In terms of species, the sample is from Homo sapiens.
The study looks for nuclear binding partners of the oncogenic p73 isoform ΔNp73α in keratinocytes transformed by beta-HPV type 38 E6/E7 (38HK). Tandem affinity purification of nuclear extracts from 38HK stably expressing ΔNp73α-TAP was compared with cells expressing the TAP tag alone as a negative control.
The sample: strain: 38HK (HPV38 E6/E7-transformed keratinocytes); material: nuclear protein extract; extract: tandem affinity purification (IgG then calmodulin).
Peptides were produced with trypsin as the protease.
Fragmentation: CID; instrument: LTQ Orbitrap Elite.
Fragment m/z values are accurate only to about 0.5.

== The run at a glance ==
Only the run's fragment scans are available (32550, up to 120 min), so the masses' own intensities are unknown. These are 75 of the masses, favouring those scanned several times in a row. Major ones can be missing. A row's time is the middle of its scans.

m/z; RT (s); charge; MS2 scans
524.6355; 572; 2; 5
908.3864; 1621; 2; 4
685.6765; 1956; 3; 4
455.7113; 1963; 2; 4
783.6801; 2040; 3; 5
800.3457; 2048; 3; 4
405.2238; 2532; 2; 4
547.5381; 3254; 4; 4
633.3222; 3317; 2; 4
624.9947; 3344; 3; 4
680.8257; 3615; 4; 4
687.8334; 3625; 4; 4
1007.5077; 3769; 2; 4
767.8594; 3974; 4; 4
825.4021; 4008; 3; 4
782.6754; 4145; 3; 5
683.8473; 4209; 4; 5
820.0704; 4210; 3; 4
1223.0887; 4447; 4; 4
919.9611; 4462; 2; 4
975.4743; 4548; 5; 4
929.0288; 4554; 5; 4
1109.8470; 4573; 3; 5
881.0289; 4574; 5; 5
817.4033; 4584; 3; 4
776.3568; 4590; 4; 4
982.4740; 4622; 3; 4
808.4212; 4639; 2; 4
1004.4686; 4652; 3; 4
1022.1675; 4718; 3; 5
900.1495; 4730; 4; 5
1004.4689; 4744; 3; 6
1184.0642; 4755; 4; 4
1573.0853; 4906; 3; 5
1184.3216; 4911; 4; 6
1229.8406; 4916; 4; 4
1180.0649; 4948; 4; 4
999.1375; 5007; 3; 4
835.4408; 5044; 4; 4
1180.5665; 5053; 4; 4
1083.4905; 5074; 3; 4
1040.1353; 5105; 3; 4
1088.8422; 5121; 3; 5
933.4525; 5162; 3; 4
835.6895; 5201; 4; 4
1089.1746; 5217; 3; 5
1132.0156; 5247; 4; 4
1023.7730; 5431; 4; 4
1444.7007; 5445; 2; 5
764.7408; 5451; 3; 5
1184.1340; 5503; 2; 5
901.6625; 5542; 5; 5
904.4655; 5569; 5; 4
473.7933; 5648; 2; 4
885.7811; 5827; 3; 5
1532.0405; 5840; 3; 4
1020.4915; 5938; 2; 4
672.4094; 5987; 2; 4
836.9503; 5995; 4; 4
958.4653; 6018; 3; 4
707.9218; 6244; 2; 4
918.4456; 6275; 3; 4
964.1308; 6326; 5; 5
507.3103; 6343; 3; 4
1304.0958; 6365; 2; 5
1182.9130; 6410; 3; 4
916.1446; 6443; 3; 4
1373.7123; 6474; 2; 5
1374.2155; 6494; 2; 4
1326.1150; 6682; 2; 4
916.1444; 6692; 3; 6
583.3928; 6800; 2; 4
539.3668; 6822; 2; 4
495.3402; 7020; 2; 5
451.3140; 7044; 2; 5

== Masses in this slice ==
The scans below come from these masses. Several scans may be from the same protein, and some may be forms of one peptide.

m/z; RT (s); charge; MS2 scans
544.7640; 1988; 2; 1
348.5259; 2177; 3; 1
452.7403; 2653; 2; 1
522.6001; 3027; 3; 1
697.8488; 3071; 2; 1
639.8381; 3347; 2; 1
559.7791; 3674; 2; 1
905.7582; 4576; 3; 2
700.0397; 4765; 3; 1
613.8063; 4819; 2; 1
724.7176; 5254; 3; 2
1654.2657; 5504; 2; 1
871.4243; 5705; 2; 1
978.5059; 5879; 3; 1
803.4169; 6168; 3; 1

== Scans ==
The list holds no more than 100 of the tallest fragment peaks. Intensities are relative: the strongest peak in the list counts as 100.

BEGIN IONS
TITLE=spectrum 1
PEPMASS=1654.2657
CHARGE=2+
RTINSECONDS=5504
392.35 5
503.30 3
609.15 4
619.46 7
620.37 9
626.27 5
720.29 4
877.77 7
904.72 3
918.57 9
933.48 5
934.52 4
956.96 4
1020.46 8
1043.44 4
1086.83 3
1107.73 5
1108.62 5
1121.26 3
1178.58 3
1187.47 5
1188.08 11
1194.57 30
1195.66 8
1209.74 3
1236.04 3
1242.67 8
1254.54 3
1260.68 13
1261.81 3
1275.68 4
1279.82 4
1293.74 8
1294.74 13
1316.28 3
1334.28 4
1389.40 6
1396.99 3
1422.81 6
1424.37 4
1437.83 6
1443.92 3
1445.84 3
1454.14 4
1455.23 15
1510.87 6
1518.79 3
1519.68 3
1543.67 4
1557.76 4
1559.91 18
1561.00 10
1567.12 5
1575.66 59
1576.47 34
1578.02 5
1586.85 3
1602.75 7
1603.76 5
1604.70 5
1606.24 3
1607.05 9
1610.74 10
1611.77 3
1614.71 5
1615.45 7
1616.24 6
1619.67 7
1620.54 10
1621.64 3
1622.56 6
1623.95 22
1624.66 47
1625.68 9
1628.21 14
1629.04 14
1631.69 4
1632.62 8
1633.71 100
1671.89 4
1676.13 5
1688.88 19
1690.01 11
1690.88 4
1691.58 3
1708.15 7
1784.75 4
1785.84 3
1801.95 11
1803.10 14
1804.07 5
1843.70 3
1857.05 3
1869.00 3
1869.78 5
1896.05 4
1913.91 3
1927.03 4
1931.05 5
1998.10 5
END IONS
Assignments:
392.35 y4+
619.46 y6+
933.48 y9+
1020.46 y10+
1107.73 y11+
1194.57 y12+
1293.74 y13+
1422.81 y14+
1559.91 y15+
1688.88 y16+
1801.95 y17+
1518.79 y27++
1575.66 y28++
1188.08 b20++
503.30 y5-NH3+
1275.68 y13-H2O+
1671.89 y16-NH3+
1242.67 y23-H2O++
626.27 b5-NH3+
918.57 b7-NH3+
1260.68 b10-NH3+
1602.75 b13-NH3+
1869.00 b15-NH3+
1998.10 b16-NH3+
934.52 y9+ 13C
1195.66 y12+ 13C
1261.81 b10-NH3+ 13C
1561.00 y15+ 13C
1603.76 b13-NH3+ 13C
1690.01 y16+ 13C
1803.10 y17+ 13C
Candidate peptides:
* (carb)-DIENQYETQITQIEHEVSSSGQEVQSSAK (0.55)
* another sequence or form (0.45)

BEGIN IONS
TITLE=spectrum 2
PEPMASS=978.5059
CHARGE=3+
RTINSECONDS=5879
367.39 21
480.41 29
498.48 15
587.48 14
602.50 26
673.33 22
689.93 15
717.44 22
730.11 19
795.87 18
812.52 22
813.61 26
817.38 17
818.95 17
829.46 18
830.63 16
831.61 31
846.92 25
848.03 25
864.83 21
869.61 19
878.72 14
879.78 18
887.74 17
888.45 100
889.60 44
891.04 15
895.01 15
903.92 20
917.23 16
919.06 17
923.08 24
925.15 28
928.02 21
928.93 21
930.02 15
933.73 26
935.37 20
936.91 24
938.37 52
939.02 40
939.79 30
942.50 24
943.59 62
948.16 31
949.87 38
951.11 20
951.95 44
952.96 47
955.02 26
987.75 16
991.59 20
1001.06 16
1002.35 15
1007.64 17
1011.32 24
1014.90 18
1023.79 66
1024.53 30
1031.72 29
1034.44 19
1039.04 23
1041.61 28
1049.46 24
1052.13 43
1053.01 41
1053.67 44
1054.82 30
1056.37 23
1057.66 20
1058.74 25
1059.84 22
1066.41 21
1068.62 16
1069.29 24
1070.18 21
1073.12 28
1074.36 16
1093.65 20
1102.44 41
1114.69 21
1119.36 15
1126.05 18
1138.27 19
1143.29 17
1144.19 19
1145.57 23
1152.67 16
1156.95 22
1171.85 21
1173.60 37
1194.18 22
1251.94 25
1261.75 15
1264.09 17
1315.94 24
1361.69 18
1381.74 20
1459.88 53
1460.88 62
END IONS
Assignments:
602.50 y5+
831.61 y7+
888.45 y8+
1152.67 y22++
938.37 b18++
1023.79 b20++
1052.13 b21++
1251.94 b25++
1315.94 b26++
812.52 b8-H2O+
717.44 y6+ or b7+
889.60 y8+ 13C
Candidate peptides:
* MITVNASLFPSSVTNSLIAVGNDGLQER (0.90)

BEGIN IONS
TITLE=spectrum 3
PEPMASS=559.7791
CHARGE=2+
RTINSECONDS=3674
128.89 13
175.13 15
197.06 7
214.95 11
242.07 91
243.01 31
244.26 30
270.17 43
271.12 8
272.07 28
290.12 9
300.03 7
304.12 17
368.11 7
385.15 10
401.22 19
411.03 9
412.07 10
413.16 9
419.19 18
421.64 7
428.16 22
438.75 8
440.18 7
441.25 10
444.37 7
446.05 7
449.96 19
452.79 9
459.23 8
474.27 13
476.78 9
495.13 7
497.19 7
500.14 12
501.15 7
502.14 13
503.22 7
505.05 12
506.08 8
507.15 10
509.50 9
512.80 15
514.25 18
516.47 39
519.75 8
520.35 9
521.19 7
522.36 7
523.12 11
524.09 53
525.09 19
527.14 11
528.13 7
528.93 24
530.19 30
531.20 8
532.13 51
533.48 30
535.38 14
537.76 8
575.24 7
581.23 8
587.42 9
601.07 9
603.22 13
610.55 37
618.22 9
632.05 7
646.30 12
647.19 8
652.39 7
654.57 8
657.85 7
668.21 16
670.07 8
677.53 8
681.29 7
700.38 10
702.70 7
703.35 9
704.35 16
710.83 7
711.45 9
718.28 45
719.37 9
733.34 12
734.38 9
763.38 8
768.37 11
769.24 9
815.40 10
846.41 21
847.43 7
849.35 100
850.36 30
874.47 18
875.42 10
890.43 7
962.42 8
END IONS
Assignments:
175.13 y1+
304.12 y2+
419.19 y3+
532.13 y4+
603.22 y5+
718.28 y6+
849.35 y7+
962.42 y8+
270.17 b2+
401.22 b3+
700.38 b6+
815.40 b7+
514.25 y4-H2O+
242.07 a2+
719.37 y6+ 13C
850.36 y7+ 13C
Candidate peptides:
* (cam)-VIMDALDER (0.85)
* another sequence or form (0.15)

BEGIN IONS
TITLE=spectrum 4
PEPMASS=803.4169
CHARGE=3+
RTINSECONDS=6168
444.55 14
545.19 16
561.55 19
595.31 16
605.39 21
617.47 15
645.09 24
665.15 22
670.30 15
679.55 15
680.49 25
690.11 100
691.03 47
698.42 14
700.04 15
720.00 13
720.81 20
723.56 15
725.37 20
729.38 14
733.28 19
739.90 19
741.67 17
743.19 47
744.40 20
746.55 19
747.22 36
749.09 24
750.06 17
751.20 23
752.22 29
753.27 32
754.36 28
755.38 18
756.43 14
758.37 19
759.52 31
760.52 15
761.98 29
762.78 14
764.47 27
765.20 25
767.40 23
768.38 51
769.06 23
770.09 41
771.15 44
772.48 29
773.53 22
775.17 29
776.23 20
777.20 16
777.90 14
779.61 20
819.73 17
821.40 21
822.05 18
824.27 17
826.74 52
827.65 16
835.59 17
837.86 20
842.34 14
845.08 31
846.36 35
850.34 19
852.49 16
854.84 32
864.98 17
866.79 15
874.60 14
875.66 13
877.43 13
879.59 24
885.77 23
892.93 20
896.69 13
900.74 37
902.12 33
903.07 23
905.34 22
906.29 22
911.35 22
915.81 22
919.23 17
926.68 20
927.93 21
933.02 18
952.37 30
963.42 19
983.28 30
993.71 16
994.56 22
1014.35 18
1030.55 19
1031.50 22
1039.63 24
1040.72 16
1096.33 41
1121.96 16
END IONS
Assignments:
993.71 y9+
845.08 y15++
952.37 y17++
605.39 b6+
821.40 b8+
1096.33 b20++
Candidate peptides:
* LMSSSVDTPQQLQSVFESLIAK (0.90)

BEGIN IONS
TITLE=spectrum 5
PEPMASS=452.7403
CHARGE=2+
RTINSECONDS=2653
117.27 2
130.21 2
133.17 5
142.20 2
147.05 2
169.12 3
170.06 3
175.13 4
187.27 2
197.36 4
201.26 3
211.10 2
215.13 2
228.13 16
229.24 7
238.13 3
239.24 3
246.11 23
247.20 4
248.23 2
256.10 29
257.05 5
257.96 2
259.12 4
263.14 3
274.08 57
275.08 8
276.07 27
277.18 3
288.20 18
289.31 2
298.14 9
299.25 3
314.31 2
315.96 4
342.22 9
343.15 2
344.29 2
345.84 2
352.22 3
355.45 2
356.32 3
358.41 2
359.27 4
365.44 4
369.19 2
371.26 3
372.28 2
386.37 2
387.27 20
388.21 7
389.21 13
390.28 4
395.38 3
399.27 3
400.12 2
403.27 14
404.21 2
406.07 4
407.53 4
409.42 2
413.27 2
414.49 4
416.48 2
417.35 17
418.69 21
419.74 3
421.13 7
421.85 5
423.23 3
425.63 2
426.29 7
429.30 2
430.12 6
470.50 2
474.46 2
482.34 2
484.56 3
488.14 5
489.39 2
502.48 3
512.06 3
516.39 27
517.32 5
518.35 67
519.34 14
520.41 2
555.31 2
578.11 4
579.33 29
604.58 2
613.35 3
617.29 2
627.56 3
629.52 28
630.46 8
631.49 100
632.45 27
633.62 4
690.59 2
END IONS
Assignments:
175.13 y1+
288.20 y2+
417.35 y3+
518.35 y4+
631.49 y5+
274.08 b2+
387.27 b3+
256.10 b2-H2O+
246.11 a2+
359.27 a3+
388.21 b3+ 13C
519.34 y4+ 13C
632.45 y5+ 13C
Candidate peptides:
* (carb)-TEITELR (0.85)
* another sequence or form (0.15)

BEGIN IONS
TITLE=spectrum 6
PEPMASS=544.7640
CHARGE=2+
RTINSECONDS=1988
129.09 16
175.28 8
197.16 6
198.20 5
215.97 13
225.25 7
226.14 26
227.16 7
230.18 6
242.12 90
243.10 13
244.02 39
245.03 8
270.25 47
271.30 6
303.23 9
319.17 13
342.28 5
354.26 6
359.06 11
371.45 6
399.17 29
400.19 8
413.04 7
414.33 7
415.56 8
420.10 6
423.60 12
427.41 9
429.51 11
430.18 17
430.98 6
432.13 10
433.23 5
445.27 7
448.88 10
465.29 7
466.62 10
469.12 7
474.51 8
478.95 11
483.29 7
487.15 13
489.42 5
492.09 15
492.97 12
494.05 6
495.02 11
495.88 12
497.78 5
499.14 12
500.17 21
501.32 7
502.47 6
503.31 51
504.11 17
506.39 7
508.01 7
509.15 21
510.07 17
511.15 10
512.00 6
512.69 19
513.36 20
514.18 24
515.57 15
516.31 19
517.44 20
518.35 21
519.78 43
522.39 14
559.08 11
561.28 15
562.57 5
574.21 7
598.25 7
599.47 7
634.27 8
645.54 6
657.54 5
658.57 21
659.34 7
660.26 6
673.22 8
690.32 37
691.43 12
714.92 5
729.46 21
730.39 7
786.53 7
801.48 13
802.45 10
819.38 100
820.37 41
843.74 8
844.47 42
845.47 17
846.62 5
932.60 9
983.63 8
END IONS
Assignments:
175.28 y1+
303.23 y2+
432.13 y3+
561.28 y4+
690.32 y5+
819.38 y6+
932.60 y7+
270.25 b2+
399.17 b3+
786.53 b6+
414.33 y3-H2O+
673.22 y5-NH3+
129.09 a1+
242.12 a2+
400.19 b3+ 13C
691.43 y5+ 13C
820.37 y6+ 13C
Candidate peptides:
* (cam)-VLEEEEQR (0.60)
* another sequence or form (0.40)

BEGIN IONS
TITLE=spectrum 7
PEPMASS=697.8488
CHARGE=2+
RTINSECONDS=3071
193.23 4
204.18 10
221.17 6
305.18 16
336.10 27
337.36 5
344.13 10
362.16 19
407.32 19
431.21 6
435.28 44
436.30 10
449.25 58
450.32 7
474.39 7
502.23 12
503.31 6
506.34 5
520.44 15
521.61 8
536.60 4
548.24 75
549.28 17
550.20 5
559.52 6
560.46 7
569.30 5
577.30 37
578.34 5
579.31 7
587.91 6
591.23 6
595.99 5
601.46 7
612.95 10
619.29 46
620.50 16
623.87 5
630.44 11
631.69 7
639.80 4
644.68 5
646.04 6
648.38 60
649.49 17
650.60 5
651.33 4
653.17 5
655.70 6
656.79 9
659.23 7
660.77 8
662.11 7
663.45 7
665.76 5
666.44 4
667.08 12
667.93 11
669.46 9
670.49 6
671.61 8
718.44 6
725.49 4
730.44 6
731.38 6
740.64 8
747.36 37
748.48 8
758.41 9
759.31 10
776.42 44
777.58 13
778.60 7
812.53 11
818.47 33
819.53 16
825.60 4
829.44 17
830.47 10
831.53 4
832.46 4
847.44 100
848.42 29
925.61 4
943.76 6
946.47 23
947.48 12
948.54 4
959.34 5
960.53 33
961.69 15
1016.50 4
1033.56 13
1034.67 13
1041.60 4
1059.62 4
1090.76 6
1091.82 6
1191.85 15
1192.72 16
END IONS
Assignments:
204.18 y2+
305.18 y3+
362.16 y4+
449.25 y5+
577.30 y6+
648.38 y7+
776.42 y8+
847.44 y9+
960.53 y10+
1059.62 y11+
669.46 y13++
221.17 b2+
336.10 b3+
435.28 b4+
548.24 b5+
619.29 b6+
747.36 b7+
818.47 b8+
946.47 b9+
1033.56 b10+
344.13 y4-H2O+
431.21 y5-H2O+
758.41 y8-H2O+
829.44 y9-H2O+
1041.60 y11-H2O+
730.44 b7-NH3+
1016.50 b10-NH3+
591.23 a6+
436.30 b4+ 13C
450.32 y5+ 13C
549.28 b5+ 13C
578.34 y6+ 13C
649.49 y7+ 13C
748.48 b7+ 13C
777.58 y8+ 13C
819.53 b8+ 13C
830.47 y9-H2O+ 13C
848.42 y9+ 13C
947.48 b9+ 13C
961.69 y10+ 13C
Candidate peptides:
* GYDVIAQAQSGTGK (0.99)

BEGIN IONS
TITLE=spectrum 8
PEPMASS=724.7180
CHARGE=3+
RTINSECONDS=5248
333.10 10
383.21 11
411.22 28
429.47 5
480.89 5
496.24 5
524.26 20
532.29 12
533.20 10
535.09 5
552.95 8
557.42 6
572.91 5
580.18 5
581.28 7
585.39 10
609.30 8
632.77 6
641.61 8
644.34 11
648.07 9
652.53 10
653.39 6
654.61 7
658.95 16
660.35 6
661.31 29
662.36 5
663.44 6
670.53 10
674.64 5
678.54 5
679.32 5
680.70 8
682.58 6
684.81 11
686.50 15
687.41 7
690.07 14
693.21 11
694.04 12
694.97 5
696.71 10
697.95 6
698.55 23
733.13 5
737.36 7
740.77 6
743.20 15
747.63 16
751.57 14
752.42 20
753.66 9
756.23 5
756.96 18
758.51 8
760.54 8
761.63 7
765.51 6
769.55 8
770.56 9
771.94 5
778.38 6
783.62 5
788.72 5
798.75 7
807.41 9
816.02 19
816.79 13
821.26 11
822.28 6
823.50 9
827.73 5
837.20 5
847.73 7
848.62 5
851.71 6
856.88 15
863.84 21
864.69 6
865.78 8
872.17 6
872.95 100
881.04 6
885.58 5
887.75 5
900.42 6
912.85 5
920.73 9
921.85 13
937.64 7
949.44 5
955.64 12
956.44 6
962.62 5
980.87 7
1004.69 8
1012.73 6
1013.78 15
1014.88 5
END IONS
Assignments:
333.10 y3+
532.29 y5+
661.31 y6+
760.54 y7+
658.95 y12++
816.02 y15++
872.95 y16++
670.53 b6+
769.55 b7+
955.64 b9+
585.39 b11++
821.26 b15++
920.73 b17++
644.34 y6-NH3+
411.22 b4-H2O+
524.26 b5-H2O+
747.63 b14-H2O++
662.36 y6+ 13C
956.44 b9+ 13C
Candidate peptides:
* ESLVLQVSVLTDQVEAQGEK (0.99)

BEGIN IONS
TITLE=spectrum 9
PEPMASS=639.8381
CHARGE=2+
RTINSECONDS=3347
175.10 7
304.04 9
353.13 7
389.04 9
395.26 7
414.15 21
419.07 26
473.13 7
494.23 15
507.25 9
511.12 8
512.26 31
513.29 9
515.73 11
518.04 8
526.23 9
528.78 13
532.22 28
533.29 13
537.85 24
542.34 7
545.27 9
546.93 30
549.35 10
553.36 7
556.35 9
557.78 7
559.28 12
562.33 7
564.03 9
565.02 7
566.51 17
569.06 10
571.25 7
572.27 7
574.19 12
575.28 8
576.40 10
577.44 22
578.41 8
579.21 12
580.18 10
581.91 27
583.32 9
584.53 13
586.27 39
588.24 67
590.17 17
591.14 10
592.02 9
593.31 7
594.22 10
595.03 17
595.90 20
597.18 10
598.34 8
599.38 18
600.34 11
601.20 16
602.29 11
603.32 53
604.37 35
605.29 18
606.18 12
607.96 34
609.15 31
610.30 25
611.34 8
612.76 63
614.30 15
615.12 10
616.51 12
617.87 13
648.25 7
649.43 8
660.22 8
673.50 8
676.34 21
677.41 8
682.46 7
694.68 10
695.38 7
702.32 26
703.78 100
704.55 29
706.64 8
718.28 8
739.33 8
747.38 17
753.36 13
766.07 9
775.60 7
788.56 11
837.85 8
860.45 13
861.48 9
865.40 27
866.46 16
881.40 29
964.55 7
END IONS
Assignments:
175.10 y1+
304.04 y2+
419.07 y3+
532.22 y4+
603.32 y5+
702.32 y6+
865.40 y7+
964.55 y8+
546.93 y9++
414.15 b4+
676.34 b6+
747.38 b7+
860.45 b8+
586.27 y5-NH3+
559.28 b5-H2O+
677.41 b6+ 13C
866.46 y7+ 13C
Candidate peptides:
* VSQVYVAIDER (0.99)

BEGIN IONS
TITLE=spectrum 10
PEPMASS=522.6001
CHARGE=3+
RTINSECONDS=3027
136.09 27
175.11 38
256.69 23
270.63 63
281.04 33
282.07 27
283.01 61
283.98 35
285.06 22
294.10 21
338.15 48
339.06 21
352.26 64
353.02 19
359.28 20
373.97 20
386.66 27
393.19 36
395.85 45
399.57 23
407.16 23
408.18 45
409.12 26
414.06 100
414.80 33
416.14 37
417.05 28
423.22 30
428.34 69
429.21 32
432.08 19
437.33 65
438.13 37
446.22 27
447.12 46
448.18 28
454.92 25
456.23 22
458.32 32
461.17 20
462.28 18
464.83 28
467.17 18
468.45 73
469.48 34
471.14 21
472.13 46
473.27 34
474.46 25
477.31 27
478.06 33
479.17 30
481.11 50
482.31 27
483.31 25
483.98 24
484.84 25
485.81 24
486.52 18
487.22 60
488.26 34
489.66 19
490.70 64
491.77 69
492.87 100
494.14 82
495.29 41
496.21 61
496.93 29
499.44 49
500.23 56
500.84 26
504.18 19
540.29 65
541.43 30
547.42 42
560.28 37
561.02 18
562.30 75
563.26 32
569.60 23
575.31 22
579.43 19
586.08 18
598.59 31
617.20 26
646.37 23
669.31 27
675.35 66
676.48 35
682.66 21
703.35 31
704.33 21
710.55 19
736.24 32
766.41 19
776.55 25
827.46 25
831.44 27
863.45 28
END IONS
Assignments:
447.12 y3+
562.30 y4+
675.35 y5+
776.55 y6+
863.45 y7+
294.10 b2+
393.19 b3+
540.29 b4+
703.35 b5+
352.26 b5++
395.85 b6++
446.22 b7++
560.28 b9++
710.55 b11++
136.09 Imm-Y
541.43 b4+ 13C
563.26 y4+ 13C
676.48 y5+ 13C
Candidate peptides:
* RHVFYSTIDWNK (0.99)

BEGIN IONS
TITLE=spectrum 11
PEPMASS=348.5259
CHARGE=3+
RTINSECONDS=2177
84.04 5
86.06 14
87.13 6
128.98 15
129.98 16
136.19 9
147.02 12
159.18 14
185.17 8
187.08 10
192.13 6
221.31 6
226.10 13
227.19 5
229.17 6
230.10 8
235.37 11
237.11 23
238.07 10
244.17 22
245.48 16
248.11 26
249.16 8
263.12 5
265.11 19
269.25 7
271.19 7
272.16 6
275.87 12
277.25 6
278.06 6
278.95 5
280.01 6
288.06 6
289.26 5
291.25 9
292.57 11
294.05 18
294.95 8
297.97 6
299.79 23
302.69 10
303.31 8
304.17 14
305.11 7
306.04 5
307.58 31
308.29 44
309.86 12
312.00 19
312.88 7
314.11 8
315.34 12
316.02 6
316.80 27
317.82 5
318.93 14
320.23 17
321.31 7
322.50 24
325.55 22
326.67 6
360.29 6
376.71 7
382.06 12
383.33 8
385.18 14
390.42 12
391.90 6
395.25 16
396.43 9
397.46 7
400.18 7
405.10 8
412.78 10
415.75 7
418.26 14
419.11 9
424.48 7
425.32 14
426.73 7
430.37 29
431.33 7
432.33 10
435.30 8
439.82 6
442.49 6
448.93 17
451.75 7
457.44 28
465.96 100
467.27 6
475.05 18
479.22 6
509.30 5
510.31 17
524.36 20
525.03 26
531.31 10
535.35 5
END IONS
Assignments:
147.02 y1+
248.11 y2+
395.25 y3+
509.30 y4+
465.96 y8++
308.29 b3+
535.35 b5+
Candidate peptides:
* LGHLNNFTK (0.99)

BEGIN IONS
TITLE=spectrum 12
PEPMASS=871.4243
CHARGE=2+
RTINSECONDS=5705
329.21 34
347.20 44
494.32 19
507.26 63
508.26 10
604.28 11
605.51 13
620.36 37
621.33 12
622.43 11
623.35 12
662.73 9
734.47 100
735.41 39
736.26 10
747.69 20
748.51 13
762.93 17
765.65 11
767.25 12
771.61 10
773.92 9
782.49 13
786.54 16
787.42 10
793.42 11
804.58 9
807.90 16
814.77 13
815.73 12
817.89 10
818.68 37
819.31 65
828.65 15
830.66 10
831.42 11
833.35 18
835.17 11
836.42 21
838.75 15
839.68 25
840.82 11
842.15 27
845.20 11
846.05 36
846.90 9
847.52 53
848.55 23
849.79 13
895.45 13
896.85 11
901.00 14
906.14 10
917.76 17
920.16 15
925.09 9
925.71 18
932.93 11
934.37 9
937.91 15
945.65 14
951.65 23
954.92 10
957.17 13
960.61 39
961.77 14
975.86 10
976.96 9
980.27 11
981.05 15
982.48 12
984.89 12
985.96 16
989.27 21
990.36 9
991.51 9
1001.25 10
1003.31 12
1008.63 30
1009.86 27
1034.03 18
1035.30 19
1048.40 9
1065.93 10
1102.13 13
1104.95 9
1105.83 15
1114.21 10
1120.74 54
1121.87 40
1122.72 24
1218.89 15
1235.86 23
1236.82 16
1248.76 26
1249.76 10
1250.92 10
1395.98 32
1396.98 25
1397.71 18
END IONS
Assignments:
507.26 y4+
620.36 y5+
734.47 y6+
847.52 y7+
960.61 y8+
1120.74 y9+
1248.76 y10+
1395.98 y11+
494.32 b4+
782.49 b6+
895.45 b7+
1008.63 b8+
1235.86 b10+
329.21 b3-H2O+
604.28 b5-H2O+
991.51 b8-NH3+
347.20 b3+ or y3+
508.26 y4+ 13C
621.33 y5+ 13C
735.41 y6+ 13C
848.55 y7+ 13C
961.77 y8+ 13C
1121.87 y9+ 13C
1236.82 b10+ 13C
1249.76 y10+ 13C
1396.98 y11+ 13C
Candidate peptides:
* C(cam)SVFQC(cam)LLNLC(cam)SLK (0.99)

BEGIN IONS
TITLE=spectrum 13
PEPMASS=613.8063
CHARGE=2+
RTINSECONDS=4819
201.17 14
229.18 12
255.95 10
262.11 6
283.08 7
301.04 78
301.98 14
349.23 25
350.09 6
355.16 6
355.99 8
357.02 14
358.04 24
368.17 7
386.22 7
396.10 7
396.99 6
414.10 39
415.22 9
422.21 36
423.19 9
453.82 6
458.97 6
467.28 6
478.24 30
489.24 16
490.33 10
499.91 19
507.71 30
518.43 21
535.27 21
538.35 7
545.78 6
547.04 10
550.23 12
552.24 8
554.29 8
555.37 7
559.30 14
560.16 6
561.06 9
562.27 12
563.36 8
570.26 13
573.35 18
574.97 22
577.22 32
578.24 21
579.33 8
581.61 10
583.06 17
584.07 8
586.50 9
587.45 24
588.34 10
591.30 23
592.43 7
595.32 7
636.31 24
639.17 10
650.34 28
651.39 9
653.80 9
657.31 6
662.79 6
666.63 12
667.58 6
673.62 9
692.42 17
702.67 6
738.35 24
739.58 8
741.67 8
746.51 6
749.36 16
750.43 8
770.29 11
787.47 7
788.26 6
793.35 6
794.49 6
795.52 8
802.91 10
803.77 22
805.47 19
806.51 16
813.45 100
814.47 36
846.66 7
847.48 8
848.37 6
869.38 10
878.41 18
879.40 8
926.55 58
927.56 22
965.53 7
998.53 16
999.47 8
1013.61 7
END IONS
Assignments:
422.21 y3+
535.27 y4+
650.34 y5+
813.45 y6+
926.55 y7+
301.04 b2+
414.10 b3+
577.22 b4+
805.47 b6+
283.08 b2-H2O+
396.10 b3-H2O+
559.30 b4-H2O+
787.47 b6-H2O+
386.22 a3+
415.22 b3+ 13C
423.19 y3+ 13C
651.39 y5+ 13C
814.47 y6+ 13C
927.56 y7+ 13C
Candidate peptides:
* (cam)-DQIYDIFQK (0.45)
* D(cam)QIYDIFQK (0.20)
* another sequence or form (0.35)

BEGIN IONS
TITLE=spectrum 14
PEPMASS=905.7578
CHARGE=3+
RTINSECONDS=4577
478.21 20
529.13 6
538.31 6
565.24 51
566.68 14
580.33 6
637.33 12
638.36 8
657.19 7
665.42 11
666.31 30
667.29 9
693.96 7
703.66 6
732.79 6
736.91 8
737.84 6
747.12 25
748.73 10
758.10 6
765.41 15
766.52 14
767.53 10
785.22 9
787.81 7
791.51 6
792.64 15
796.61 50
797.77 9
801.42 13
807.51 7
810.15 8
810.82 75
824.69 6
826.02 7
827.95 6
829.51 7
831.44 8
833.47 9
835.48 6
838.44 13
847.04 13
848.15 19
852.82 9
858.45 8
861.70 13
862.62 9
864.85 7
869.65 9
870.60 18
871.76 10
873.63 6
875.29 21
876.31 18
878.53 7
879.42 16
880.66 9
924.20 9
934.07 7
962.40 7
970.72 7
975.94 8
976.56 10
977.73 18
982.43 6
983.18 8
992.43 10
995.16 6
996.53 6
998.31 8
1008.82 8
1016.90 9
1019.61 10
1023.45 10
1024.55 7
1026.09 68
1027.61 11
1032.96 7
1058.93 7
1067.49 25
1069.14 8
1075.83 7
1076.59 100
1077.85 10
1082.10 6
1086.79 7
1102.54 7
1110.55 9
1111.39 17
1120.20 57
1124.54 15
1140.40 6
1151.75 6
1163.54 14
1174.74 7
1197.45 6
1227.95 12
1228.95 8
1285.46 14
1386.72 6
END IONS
Assignments:
478.21 y4+
565.24 y5+
666.31 y6+
765.41 y7+
1023.45 y9+
1124.54 y10+
1386.72 y12+
693.96 y12++
829.51 y15++
580.33 b10++
665.42 b12++
747.12 b13++
796.61 b14++
847.04 b15++
975.94 b17++
1163.54 b21++
1110.55 b20-H2O++
667.29 y6+ 13C
1024.55 y9+ 13C
Candidate peptides:
* AFRDPLQDDTGLYVTEEVTSSEDK (0.99)

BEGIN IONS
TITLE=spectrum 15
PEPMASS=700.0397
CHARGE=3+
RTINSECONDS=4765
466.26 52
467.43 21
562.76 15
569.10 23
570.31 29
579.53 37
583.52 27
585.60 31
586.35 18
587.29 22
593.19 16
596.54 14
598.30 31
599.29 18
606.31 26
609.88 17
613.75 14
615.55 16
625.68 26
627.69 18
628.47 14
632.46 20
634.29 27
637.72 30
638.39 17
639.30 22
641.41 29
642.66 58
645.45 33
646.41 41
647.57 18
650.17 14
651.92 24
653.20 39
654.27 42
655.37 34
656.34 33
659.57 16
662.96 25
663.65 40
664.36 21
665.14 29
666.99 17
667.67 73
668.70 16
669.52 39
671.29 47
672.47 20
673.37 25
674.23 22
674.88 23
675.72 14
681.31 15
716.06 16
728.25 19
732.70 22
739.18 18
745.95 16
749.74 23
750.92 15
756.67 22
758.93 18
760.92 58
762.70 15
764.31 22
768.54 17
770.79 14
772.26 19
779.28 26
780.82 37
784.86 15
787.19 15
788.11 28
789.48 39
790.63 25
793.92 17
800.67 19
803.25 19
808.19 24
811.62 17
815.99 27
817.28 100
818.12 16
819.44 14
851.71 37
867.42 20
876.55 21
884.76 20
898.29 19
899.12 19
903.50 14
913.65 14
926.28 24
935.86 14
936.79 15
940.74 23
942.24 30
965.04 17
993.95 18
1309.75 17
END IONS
Assignments:
466.26 y3+
579.53 y4+
789.48 y6+
903.50 y7+
562.76 b13++
1309.75 b15+
817.28 b18++
646.41 b15-H2O++
598.30 b8+ or b14++
808.19 y15++ or b18-H2O++
467.43 y3+ 13C
790.63 y6+ 13C
Candidate peptides:
* (cam)-VGGGGVGGGLLENANPLIYQR (0.35)
* another sequence or form (0.65)

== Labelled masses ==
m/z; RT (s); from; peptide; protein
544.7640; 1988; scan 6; (cam)-VLEEEEQR (uncertain); CALD1, if the peptide is right
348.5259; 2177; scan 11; LGHLNNFTK; RICTOR
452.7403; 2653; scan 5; (carb)-TEITELR; KRT13 (or a close relative)
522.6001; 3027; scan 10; RHVFYSTIDWNK; RPS6KA1
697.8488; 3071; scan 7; GYDVIAQAQSGTGK; EIF4A1 (or a close relative)
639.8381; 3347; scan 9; VSQVYVAIDER; PIKFYVE
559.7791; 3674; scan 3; (cam)-VIMDALDER; TRIM29
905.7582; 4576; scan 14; AFRDPLQDDTGLYVTEEVTSSEDK; PIKFYVE
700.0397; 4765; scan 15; (cam)-VGGGGVGGGLLENANPLIYQR (only a guess); CIAO2B, if the peptide is right
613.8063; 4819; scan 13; (cam)-DQIYDIFQK (only a guess); EIF4A1, if the peptide is right
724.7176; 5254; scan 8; ESLVLQVSVLTDQVEAQGEK; PPFIBP1
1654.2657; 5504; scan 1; (carb)-DIENQYETQITQIEHEVSSSGQEVQSSAK (uncertain); KRT9 (or a close relative), if the peptide is right
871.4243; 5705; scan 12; C(cam)SVFQC(cam)LLNLC(cam)SLK; RICTOR
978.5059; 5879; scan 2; MITVNASLFPSSVTNSLIAVGNDGLQER; RICTOR
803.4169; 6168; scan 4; LMSSSVDTPQQLQSVFESLIAK; PIKFYVE

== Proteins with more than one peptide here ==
- Scans 2, 11 and 12: 3 peptides of Rapamycin-insensitive companion of mTOR (RICTOR, Q6R327). These scans cover residues 57-65, 153-180 and 679-692 of its 1708 residues.
- Scans 4, 9 and 14: 3 peptides of 1-phosphatidylinositol 3-phosphate 5-kinase (PIKFYVE, Q9Y2I7). These scans cover residues 1014-1037, 1420-1430 and 1472-1493 of its 2098 residues.